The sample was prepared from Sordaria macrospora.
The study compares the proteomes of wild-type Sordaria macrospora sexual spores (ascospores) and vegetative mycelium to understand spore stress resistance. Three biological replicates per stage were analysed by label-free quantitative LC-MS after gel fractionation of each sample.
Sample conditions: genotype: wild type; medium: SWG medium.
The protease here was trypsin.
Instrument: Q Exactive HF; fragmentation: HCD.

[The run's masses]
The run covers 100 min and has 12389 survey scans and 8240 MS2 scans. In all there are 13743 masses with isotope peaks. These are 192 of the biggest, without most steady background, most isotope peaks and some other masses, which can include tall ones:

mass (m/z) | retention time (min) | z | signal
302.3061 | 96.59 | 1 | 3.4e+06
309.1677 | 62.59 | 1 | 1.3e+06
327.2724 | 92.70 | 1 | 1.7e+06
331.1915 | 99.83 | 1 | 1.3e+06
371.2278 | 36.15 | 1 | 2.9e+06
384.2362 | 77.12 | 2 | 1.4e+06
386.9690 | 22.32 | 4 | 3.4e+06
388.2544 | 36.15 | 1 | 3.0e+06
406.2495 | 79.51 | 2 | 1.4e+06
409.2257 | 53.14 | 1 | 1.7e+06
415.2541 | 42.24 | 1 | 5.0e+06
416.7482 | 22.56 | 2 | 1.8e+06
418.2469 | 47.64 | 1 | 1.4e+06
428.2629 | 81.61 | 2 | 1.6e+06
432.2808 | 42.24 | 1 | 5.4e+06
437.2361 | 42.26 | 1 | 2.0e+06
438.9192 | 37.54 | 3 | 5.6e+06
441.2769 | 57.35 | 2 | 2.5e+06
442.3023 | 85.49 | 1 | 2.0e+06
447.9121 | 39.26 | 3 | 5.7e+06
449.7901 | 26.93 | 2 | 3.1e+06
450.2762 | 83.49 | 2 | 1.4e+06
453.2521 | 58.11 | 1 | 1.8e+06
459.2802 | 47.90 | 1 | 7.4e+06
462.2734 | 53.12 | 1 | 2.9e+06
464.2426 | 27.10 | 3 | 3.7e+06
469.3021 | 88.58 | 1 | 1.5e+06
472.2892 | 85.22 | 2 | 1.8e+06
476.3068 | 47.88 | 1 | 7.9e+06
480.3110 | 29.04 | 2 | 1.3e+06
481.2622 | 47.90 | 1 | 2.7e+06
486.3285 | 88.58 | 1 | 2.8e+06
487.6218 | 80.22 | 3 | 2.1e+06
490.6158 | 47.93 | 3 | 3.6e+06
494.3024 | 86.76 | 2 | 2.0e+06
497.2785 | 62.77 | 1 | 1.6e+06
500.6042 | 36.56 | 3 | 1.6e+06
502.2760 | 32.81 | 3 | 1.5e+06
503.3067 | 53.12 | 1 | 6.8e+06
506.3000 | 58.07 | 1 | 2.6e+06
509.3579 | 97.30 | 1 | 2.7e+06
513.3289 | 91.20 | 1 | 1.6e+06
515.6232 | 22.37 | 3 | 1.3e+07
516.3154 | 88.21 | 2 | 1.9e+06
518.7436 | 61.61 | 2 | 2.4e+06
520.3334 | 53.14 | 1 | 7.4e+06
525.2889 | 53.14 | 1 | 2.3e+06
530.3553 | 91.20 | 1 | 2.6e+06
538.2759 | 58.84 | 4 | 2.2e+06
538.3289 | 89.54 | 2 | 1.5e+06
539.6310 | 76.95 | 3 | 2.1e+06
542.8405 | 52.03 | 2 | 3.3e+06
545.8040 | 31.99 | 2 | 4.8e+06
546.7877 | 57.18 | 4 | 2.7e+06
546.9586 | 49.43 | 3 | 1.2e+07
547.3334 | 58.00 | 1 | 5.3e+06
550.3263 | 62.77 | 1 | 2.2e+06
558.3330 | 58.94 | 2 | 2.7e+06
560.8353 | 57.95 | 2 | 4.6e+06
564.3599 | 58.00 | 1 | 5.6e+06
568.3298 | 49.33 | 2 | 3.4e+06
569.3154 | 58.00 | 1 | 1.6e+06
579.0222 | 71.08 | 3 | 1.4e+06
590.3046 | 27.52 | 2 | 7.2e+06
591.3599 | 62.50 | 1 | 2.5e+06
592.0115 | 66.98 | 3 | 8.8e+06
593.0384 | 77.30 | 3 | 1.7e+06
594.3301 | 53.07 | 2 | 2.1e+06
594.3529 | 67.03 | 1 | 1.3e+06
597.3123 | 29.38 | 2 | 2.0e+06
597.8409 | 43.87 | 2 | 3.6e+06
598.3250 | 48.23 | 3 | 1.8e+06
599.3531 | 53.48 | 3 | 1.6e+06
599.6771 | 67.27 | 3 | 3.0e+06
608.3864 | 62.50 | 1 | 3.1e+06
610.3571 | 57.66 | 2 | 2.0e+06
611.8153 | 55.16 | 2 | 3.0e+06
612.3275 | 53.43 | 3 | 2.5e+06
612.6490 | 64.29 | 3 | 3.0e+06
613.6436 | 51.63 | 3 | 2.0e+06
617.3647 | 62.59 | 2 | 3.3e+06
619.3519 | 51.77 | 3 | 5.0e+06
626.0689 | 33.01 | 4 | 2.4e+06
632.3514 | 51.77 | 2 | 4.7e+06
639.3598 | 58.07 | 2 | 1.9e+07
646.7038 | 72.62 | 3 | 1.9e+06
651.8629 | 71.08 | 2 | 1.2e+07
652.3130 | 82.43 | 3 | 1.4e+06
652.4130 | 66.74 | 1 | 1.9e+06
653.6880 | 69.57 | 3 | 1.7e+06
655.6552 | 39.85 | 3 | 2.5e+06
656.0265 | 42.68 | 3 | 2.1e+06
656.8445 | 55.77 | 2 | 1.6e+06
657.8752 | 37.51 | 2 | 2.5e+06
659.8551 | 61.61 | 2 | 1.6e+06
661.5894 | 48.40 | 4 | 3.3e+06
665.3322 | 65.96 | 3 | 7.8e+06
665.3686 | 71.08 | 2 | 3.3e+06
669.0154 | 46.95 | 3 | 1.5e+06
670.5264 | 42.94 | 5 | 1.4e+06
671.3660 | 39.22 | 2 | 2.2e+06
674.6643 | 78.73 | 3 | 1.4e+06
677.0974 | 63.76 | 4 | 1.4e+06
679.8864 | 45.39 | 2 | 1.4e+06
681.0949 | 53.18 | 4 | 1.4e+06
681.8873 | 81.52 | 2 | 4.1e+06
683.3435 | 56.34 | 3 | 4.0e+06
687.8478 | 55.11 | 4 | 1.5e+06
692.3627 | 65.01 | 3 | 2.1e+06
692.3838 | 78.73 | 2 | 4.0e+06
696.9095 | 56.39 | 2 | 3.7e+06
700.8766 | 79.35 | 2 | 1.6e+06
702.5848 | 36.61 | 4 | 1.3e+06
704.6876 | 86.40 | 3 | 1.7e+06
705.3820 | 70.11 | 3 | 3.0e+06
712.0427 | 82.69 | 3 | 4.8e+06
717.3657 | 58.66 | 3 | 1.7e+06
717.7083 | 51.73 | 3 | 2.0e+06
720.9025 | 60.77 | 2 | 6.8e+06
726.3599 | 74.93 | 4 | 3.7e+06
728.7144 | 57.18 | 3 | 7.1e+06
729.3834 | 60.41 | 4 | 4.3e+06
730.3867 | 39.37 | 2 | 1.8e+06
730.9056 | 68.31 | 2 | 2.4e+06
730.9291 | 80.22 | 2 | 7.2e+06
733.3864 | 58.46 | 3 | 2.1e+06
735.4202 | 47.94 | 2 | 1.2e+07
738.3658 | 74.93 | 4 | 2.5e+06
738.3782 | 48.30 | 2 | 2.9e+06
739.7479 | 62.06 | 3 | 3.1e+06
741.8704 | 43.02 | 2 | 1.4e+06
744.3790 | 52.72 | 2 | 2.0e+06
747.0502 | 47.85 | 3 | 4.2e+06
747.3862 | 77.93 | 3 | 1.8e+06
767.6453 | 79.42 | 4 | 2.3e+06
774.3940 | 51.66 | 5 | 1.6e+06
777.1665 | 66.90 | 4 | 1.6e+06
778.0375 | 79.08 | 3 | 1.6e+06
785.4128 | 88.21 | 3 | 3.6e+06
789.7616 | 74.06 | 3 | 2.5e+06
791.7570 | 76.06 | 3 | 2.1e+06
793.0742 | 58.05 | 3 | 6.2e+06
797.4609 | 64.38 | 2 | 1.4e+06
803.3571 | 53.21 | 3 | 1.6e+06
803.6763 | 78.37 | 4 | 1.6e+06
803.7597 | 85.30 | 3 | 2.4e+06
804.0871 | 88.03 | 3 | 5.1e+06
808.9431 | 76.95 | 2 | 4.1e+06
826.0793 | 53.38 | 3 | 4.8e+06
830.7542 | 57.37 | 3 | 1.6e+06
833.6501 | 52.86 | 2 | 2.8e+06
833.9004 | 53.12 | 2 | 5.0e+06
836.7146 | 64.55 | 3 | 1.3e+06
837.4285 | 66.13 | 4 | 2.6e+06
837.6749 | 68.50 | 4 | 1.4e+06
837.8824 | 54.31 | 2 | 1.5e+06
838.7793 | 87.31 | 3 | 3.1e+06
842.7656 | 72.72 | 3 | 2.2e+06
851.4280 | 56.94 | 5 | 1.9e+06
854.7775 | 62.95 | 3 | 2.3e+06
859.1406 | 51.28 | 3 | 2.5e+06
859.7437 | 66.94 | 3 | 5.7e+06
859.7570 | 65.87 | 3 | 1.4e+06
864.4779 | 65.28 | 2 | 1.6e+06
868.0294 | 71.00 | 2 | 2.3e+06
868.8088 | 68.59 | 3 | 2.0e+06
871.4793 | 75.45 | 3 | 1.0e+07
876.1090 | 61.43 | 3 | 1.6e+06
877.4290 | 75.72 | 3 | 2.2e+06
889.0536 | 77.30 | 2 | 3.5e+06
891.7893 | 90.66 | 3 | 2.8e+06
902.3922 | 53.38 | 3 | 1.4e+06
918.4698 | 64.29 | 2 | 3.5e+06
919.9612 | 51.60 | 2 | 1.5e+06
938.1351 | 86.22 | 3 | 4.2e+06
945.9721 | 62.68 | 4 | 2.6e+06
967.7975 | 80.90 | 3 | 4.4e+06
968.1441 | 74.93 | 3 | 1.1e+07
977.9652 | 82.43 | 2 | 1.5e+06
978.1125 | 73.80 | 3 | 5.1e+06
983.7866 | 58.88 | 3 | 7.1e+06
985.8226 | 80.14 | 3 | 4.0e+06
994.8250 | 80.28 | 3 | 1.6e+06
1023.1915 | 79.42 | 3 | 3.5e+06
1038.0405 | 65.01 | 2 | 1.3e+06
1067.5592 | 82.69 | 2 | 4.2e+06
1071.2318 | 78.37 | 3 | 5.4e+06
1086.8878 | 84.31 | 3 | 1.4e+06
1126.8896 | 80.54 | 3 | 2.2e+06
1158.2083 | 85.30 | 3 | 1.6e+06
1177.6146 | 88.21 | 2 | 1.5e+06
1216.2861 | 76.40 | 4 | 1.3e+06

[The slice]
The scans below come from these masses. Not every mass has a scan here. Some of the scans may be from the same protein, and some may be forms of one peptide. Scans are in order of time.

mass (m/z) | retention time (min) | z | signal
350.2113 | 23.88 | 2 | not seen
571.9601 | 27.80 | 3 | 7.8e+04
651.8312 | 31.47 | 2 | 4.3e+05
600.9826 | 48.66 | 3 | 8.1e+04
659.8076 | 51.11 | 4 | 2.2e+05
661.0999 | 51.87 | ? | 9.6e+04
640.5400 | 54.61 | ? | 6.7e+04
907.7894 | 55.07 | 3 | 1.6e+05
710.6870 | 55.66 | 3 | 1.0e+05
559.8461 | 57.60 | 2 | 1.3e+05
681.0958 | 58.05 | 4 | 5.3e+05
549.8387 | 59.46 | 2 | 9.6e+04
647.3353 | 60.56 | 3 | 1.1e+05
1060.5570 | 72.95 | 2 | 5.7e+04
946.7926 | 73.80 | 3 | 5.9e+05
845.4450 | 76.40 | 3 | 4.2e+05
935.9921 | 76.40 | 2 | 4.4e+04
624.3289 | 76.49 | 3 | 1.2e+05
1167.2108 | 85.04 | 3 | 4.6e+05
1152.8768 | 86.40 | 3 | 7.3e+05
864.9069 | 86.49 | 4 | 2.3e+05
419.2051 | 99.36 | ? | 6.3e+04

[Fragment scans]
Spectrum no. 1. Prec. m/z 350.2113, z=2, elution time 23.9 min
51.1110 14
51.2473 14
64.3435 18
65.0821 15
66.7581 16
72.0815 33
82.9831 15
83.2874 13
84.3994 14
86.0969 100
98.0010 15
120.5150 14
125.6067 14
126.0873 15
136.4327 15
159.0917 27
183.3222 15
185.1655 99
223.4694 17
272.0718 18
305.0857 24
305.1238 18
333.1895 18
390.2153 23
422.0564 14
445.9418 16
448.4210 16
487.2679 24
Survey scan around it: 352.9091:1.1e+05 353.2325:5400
Leading candidate: VIPGTGR (about even)
From: Riboflavin kinase (SMACR_04523, A0A8S8ZJ50), if the peptide is right
Fragment annotation:
- imm. V, 72.0815
- imm. L/I, 86.0969
- a2, 185.1655
- y3, 333.1895
- y4, 390.2153
- y5, 487.2679

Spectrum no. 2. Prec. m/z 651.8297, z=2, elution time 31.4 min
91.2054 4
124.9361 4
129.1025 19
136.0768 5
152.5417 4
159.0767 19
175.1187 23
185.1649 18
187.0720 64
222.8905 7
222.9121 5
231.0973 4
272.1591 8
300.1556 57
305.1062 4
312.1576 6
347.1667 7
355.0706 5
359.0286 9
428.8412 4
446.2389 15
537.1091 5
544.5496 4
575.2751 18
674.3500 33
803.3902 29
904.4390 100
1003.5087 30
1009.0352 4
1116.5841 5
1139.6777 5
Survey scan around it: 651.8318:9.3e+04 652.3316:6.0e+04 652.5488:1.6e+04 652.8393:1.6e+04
Leading candidate: GELVTEVEVGDR (almost certain)
From: alcohol dehydrogenase (SMACR_02442, A0A8S8ZTK0)
Fragment annotation:
- a2, 159.0767
- y1, 175.1187
- b2, 187.0720
- internal-TE, 231.0973
- a3, 272.1591
- b3, 300.1556
- y3, 347.1667
- y4, 446.2389
- y5, 575.2751
- y6, 674.3500
- y7, 803.3902
- y8, 904.4390
- y9, 1003.5087
- y10, 1116.5841

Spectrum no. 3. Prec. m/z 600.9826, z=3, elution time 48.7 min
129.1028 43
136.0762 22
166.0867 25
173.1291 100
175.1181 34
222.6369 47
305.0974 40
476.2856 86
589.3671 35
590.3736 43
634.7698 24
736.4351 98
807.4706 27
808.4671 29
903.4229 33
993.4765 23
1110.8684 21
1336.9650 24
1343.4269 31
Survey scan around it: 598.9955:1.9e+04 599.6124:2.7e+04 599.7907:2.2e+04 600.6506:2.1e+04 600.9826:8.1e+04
Leading candidate: KGFTQEETAAFLTSLR selected as M+2 (highly likely)
From: Uncharacterized protein (SMACR_05937, A0A8S8ZE80)
Fragment annotation:
- y1, 175.1181
- y4, 476.2856
- y5, 589.3671
- y5 isotope, 590.3736
- y6, 736.4351
- y7, 807.4706
- y7 isotope, 808.4671
- b8-H2O, 903.4229

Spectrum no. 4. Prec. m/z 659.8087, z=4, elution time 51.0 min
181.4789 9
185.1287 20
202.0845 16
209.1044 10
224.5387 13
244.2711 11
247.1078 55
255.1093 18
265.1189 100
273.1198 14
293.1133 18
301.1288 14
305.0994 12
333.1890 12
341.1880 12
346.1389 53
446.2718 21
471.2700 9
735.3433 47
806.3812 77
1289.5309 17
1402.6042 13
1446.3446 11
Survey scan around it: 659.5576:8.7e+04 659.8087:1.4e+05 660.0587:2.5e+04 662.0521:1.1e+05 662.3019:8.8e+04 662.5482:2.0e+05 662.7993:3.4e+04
Leading candidate: EYALANSLYHALC(+57.02)EGHAC(+57.02)EISAR selected as M+1 (highly likely)
From: ATP synthase subunit gamma (SMACR_04615, A0A8S9A2K9)
Fragment annotation:
- internal-AL, 185.1287
- internal-HA, 209.1044
- internal-ANS-H2O, 255.1093
- a2, 265.1189
- internal-ANS, 273.1198
- b2, 293.1133
- internal-YH, 301.1288
- y3, 333.1890
- b3-H2O, 346.1389
- y4, 446.2718
- y6, 735.3433
- y7, 806.3812
- y11, 1289.5309
- y12, 1402.6042

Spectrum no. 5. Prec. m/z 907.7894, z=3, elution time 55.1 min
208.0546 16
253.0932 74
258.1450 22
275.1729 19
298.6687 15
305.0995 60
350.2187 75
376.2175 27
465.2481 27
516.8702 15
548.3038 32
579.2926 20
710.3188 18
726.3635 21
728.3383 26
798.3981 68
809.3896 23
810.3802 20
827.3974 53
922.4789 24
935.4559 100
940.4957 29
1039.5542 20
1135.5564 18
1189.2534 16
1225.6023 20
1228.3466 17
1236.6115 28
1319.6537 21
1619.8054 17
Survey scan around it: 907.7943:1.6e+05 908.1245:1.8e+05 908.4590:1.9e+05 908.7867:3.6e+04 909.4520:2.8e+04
Leading candidate: VIHDNFTIVEGLM(+15.99)TTVHSYTATQK (almost certain)
From: Glyceraldehyde-3-phosphate dehydrogenase (GPD, Q8WZN0)
Fragment annotation:
- internal-HD, 253.0932
- y2-NH3, 258.1450
- y2, 275.1729
- b3, 350.2187
- y3, 376.2175
- b4, 465.2481
- y5, 548.3038
- b5, 579.2926
- b6, 726.3635
- y7, 798.3981
- b7-H2O, 809.3896
- b7-NH3, 810.3802
- b7, 827.3974
- b8-H2O, 922.4789
- y8, 935.4559
- b8, 940.4957
- b9, 1039.5542
- y10, 1135.5564
- b11, 1225.6023
- y11, 1236.6115
- y12-CH4SO, 1319.6537

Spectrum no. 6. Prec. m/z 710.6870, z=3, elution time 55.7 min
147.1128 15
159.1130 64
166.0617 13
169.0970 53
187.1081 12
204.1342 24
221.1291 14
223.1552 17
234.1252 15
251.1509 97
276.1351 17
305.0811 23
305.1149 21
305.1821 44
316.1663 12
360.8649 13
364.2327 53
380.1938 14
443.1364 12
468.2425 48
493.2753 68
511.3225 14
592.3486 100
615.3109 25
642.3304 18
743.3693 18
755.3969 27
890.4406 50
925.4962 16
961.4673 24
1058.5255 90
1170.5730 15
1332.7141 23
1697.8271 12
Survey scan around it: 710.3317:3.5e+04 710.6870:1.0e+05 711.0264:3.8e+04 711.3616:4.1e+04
Leading candidate: IHLEVYSTEPAFQFYTGK (almost certain)
From: Aldose 1-epimerase (SMACR_06055, A0A8S8ZMC0)
Fragment annotation:
- y1, 147.1128
- internal-PA, 169.0970
- y2-NH3, 187.1081
- y2, 204.1342
- a2, 223.1552
- b2, 251.1509
- internal-FQ, 276.1351
- y3, 305.1821
- internal-PAF, 316.1663
- b3, 364.2327
- internal-HLE, 380.1938
- y4, 468.2425
- b4, 493.2753
- b5, 592.3486
- y5, 615.3109
- y6, 743.3693
- b6, 755.3969
- y7, 890.4406
- y8, 961.4673
- y9, 1058.5255

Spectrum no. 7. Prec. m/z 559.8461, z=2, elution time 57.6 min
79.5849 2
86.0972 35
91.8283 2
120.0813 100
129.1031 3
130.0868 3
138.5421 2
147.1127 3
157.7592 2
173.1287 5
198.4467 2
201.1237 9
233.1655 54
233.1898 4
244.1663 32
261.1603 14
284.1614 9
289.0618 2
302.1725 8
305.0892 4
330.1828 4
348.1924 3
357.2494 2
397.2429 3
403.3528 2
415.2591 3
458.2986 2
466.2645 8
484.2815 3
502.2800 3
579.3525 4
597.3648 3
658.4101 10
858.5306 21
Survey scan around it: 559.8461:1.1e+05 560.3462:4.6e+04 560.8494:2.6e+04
Leading candidate: FLSLTVTLPK (almost certain)
From: Dihydroneopterin aldolase/epimerase domain-containing protein (SMACR_04808, A0A8S8ZRG6)
Fragment annotation:
- imm. L/I, 86.0972
- imm. F, 120.0813
- y1-H2O, 129.1031
- y1-NH3, 130.0868
- y1, 147.1127
- internal-LS-CO, 173.1287
- internal-LS, 201.1237
- a2, 233.1655
- y2, 244.1663
- b2, 261.1603
- internal-SLT-H2O, 284.1614
- internal-SLT, 302.1725
- b3-H2O, 330.1828
- b3, 348.1924
- y3, 357.2494
- internal-LSLT, 415.2591
- y4, 458.2986
- y6, 658.4101
- y8, 858.5306

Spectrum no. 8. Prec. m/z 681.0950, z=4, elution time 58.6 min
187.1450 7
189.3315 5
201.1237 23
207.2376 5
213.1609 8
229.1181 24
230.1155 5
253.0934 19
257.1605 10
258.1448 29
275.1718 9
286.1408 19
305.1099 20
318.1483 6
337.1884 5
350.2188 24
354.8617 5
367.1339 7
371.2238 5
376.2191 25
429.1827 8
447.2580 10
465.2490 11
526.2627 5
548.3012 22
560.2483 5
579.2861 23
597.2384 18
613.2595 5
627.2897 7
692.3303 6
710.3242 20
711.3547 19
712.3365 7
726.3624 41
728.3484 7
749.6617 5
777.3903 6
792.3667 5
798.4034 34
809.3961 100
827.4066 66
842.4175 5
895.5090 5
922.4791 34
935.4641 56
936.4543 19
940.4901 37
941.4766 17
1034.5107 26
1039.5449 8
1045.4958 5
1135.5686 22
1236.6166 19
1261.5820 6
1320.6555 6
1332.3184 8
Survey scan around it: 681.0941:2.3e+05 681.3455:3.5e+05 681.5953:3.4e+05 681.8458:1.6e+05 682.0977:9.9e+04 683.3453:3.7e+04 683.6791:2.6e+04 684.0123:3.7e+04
The same neutral mass as scan 5, at another charge, but 3 min later. Shared peaks include scan 5's b9, y2, y3, y5, y7, y8, y10 and y11.
Leading candidate: VIHDNFTIVEGLM(+15.99)TTVHSYTATQK (almost certain)
From: Glyceraldehyde-3-phosphate dehydrogenase (GPD, Q8WZN0)
Fragment annotation:
- internal-TV, 201.1237
- b2, 213.1609
- internal-VE, 229.1181
- internal-TQ, 230.1155
- internal-HD, 253.0934
- y2-H2O, 257.1605
- y2-NH3, 258.1448
- y2, 275.1718
- internal-VEG, 286.1408
- internal-GLM(+15.99), 318.1483
- b3, 350.2188
- internal-HDN, 367.1339
- y3, 376.2191
- y4, 447.2580
- b4, 465.2490
- y5, 548.3012
- b5, 579.2861
- y12 2+, 692.3303
- y6, 711.3547
- b6, 726.3624
- y14 2+, 777.3903
- y7, 798.4034
- b7-H2O, 809.3961
- b7, 827.4066
- b8-H2O, 922.4791
- y8, 935.4641
- b8, 940.4901
- y9, 1034.5107
- b9, 1039.5449
- y10, 1135.5686
- y11, 1236.6166

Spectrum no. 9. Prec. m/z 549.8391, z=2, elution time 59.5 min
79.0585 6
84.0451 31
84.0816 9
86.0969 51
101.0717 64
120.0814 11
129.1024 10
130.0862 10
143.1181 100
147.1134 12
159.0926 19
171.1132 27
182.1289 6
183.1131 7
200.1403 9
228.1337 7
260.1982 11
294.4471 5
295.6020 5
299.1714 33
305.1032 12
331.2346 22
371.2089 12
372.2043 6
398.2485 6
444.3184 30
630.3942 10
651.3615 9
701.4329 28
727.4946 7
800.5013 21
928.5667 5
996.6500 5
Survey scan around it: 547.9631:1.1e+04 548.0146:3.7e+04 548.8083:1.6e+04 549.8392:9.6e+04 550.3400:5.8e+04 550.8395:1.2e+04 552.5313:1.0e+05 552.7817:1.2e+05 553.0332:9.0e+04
Leading candidate: GIQVAWLALK (almost certain)
From: VWFA domain-containing protein (SMACR_00467, A0A8S9A381)
Fragment annotation:
- imm. Q-NH3, 84.0451
- imm. K-NH3, 84.0816
- imm. L/I, 86.0969
- imm. Q, 101.0717
- y1-H2O, 129.1024
- y1-NH3, 130.0862
- a2, 143.1181
- y1, 147.1134
- imm. W, 159.0926
- b2, 171.1132
- internal-QV-CO, 200.1403
- internal-QV, 228.1337
- y2, 260.1982
- b3, 299.1714
- y3, 331.2346
- internal-AWL, 371.2089
- y4, 444.3184
- y5, 630.3942
- y6, 701.4329
- y7, 800.5013
- y8, 928.5667

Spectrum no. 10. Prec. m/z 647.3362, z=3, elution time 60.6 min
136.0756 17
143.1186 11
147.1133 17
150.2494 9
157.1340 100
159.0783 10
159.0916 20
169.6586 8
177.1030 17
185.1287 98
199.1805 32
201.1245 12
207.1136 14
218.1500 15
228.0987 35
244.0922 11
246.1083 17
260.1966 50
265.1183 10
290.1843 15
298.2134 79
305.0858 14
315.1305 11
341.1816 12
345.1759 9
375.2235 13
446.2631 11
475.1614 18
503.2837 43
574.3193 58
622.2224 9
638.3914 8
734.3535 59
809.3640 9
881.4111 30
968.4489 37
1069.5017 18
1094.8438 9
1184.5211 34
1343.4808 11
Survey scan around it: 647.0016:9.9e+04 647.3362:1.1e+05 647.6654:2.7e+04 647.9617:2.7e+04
Leading candidate: ALIISSAVDTSFC(+57.02)AGADLK selected as M+1 (almost certain)
From: Uncharacterized protein (SMACR_05937, A0A8S8ZE80)
Fragment annotation:
- y1, 147.1133
- a2, 157.1340
- internal-SA, 159.0783
- b2, 185.1287
- internal-IS, 201.1245
- internal-SSA-H2O, 228.0987
- internal-GAD, 244.0922
- internal-SSA, 246.1083
- y2, 260.1966
- b3, 298.2134
- internal-AGAD, 315.1305
- internal-SSAV, 345.1759
- y3, 375.2235
- y4, 446.2631
- y5, 503.2837
- y6, 574.3193
- b7-H2O, 638.3914
- y7, 734.3535
- y8, 881.4111
- y9, 968.4489
- y10, 1069.5017
- y11, 1184.5211

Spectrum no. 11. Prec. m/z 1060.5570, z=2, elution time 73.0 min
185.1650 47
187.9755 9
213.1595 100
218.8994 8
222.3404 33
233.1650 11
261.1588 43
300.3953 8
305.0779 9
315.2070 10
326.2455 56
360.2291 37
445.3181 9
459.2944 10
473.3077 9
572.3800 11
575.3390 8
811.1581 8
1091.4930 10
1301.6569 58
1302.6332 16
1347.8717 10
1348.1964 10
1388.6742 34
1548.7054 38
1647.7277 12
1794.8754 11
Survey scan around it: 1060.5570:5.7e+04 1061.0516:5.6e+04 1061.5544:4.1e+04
Leading candidate: IVIFVC(+57.02)SPIEEEESDLIK (highly likely)
From: VWFA domain-containing protein (SMACR_00467, A0A8S9A381)
Fragment annotation:
- a2, 185.1650
- b2, 213.1595
- internal-IF-CO, 233.1650
- internal-IF, 261.1588
- b3, 326.2455
- internal-VIF, 360.2291
- a4, 445.3181
- internal-VIFV, 459.2944
- b4, 473.3077
- b5, 572.3800
- y5, 575.3390
- y9, 1091.4930
- y11, 1301.6569
- y12, 1388.6742
- y13, 1548.7054
- y15, 1794.8754

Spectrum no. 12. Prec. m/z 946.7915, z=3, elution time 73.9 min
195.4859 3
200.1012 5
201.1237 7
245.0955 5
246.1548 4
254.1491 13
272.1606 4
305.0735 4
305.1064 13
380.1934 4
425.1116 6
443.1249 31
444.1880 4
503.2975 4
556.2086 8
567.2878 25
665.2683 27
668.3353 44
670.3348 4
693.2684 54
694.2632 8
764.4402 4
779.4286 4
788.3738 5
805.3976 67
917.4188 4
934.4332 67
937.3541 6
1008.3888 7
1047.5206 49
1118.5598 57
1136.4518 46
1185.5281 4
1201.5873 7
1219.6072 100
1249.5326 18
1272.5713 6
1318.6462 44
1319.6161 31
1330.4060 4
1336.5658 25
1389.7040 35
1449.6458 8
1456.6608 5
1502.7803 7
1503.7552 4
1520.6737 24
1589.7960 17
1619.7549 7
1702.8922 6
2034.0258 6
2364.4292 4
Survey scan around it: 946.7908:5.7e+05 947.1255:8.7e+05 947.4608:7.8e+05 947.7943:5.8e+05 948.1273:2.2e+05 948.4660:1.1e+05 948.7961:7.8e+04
Leading candidate: unidentified

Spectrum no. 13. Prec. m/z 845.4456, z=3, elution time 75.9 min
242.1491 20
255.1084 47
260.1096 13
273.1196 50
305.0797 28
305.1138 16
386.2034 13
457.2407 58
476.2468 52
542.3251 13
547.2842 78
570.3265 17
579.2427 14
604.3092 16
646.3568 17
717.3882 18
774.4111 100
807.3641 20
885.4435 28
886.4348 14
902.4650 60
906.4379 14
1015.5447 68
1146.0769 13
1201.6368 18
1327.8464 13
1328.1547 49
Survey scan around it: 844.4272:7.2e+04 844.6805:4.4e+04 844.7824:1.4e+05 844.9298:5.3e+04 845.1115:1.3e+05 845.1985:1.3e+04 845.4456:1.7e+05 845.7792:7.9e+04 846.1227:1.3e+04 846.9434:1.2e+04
Leading candidate: GSQIAIFGAGC(+57.02)VGLSVIQGAVANGASK selected as M+2 (highly likely)
From: S-(hydroxymethyl)glutathione dehydrogenase (SMACR_06557, A0A8S8ZYN4)
Fragment annotation:
- internal-QI, 242.1491
- b3-H2O, 255.1084
- b3, 273.1196
- b4, 386.2034
- b5, 457.2407
- y5, 476.2468
- y6, 547.2842
- b6, 570.3265
- y7, 646.3568
- b7, 717.3882
- b8, 774.4111
- b10-NH3, 885.4435
- b10, 902.4650
- y11, 1015.5447
- y13, 1201.6368

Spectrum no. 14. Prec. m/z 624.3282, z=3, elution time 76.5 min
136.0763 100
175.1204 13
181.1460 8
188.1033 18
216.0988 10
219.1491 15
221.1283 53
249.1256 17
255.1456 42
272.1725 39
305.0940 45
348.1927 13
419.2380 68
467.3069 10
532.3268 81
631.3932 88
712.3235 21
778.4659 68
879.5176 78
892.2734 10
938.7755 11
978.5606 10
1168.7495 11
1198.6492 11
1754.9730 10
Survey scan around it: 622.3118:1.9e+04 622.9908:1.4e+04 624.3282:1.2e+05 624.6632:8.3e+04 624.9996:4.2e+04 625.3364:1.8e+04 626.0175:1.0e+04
Leading candidate: NTGTGEIGYVTFVLFPR (almost certain)
From: Arp2/3 complex 34 kDa subunit (SMACR_00432, A0A8S8ZUI1)
Fragment annotation:
- imm. Y, 136.0763
- y1, 175.1204
- a2, 188.1033
- b2, 216.0988
- internal-TF-CO, 221.1283
- internal-TF, 249.1256
- y2-NH3, 255.1456
- y2, 272.1725
- internal-VTF, 348.1927
- y3, 419.2380
- y4, 532.3268
- y5, 631.3932
- b8-H2O, 712.3235
- y6, 778.4659
- y7, 879.5176
- y8, 978.5606
- y10, 1198.6492

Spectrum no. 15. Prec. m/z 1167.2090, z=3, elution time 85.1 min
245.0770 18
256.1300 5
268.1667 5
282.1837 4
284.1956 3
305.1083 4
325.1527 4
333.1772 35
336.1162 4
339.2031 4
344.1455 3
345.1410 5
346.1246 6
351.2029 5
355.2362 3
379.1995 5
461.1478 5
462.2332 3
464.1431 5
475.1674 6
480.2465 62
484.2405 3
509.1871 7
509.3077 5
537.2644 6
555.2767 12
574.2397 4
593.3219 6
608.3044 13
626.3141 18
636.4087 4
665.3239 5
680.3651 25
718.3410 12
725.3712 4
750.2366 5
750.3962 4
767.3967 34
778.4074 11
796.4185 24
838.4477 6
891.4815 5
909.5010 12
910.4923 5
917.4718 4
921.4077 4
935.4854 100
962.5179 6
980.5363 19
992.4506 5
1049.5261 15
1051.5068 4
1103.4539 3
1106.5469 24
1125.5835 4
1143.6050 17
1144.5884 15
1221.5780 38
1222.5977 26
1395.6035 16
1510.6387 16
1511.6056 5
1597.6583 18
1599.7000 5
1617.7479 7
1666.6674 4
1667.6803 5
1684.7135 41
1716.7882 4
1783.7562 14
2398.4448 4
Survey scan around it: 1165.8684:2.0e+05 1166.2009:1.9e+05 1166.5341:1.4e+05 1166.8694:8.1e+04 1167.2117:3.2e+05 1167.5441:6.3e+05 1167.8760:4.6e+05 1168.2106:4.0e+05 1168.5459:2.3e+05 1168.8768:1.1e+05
Leading candidate: unknown

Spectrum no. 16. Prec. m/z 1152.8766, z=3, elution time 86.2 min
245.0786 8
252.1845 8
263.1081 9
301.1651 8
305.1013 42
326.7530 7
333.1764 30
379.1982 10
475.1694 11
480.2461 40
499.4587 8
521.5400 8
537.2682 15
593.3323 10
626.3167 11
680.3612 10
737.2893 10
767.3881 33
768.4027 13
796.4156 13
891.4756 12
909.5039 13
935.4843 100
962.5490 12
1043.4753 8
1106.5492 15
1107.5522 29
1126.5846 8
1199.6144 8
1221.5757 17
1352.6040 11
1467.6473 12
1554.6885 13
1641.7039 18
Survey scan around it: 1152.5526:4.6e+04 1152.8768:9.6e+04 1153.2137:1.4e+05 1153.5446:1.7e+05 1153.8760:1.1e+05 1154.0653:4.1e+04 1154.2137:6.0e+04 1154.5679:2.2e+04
Leading candidate: ASEGPLAGILAYTEDEVVSSDMN(+0.98)GNPASSIFDAK (highly likely)
From: Glyceraldehyde-3-phosphate dehydrogenase (GPD, Q8WZN0)
Fragment annotation:
- internal-ED, 245.0786
- y3, 333.1764
- internal-TEDE, 475.1694
- y4, 480.2461
- b6-H2O, 537.2682
- y5, 593.3323
- b7, 626.3167
- y6, 680.3612
- y7, 767.3881
- b9, 796.4156
- b10, 909.5039
- y9, 935.4843
- y11, 1106.5492
- y12, 1221.5757
- y13, 1352.6040
- y14, 1467.6473
- y15, 1554.6885
- y16, 1641.7039

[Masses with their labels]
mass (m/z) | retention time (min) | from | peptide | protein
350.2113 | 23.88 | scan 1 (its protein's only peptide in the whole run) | VIPGTGR (uncertain) | Riboflavin kinase (A0A8S8ZJ50), if the peptide is right (rests on one peptide)
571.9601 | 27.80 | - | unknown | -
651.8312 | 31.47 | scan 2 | GELVTEVEVGDR | alcohol dehydrogenase (A0A8S8ZTK0)
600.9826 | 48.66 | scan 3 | KGFTQEETAAFLTSLR selected as M+2 | Uncharacterized protein (A0A8S8ZE80)
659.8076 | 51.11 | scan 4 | EYALANSLYHALC(+57.02)EGHAC(+57.02)EISAR selected as M+1 | ATP synthase subunit gamma (A0A8S9A2K9)
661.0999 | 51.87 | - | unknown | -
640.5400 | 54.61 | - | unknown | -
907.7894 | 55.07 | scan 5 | VIHDNFTIVEGLM(+15.99)TTVHSYTATQK | GPD
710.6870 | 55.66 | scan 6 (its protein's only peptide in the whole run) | IHLEVYSTEPAFQFYTGK | Aldose 1-epimerase (A0A8S8ZMC0) (rests on one peptide)
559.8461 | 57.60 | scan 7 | FLSLTVTLPK | Dihydroneopterin aldolase/epimerase domain-containing protein (A0A8S8ZRG6)
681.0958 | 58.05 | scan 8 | VIHDNFTIVEGLM(+15.99)TTVHSYTATQK | GPD
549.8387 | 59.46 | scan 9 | GIQVAWLALK | VWFA domain-containing protein (A0A8S9A381)
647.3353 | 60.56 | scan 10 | ALIISSAVDTSFC(+57.02)AGADLK selected as M+1 | Uncharacterized protein (A0A8S8ZE80)
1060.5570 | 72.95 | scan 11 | IVIFVC(+57.02)SPIEEEESDLIK | VWFA domain-containing protein (A0A8S9A381)
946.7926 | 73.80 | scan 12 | unknown | -
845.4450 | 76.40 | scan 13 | GSQIAIFGAGC(+57.02)VGLSVIQGAVANGASK selected as M+2 | S-(hydroxymethyl)glutathione dehydrogenase (A0A8S8ZYN4)
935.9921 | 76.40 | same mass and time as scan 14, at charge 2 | NTGTGEIGYVTFVLFPR | Arp2/3 complex 34 kDa subunit (A0A8S8ZUI1)
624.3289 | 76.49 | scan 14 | NTGTGEIGYVTFVLFPR | Arp2/3 complex 34 kDa subunit (A0A8S8ZUI1)
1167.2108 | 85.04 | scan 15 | unknown | -
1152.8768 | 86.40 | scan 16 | ASEGPLAGILAYTEDEVVSSDMN(+0.98)GNPASSIFDAK | GPD
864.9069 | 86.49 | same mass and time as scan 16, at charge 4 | ASEGPLAGILAYTEDEVVSSDMN(+0.98)GNPASSIFDAK | GPD
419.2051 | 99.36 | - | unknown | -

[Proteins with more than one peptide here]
- Scans 3 and 10: 2 peptides of Uncharacterized protein (SMACR_05937, A0A8S8ZE80). These scans cover residues 113-131 and 134-149 of its 343 residues.
- Scans 5, 8 and 16: 2 peptides of Glyceraldehyde-3-phosphate dehydrogenase (GPD, Q8WZN0). These scans cover residues 162-185 and 264-297 of its 338 residues.
- Scans 9 and 11: 2 peptides of VWFA domain-containing protein (SMACR_00467, A0A8S9A381). These scans cover residues 92-101 and 112-129 of its 303 residues.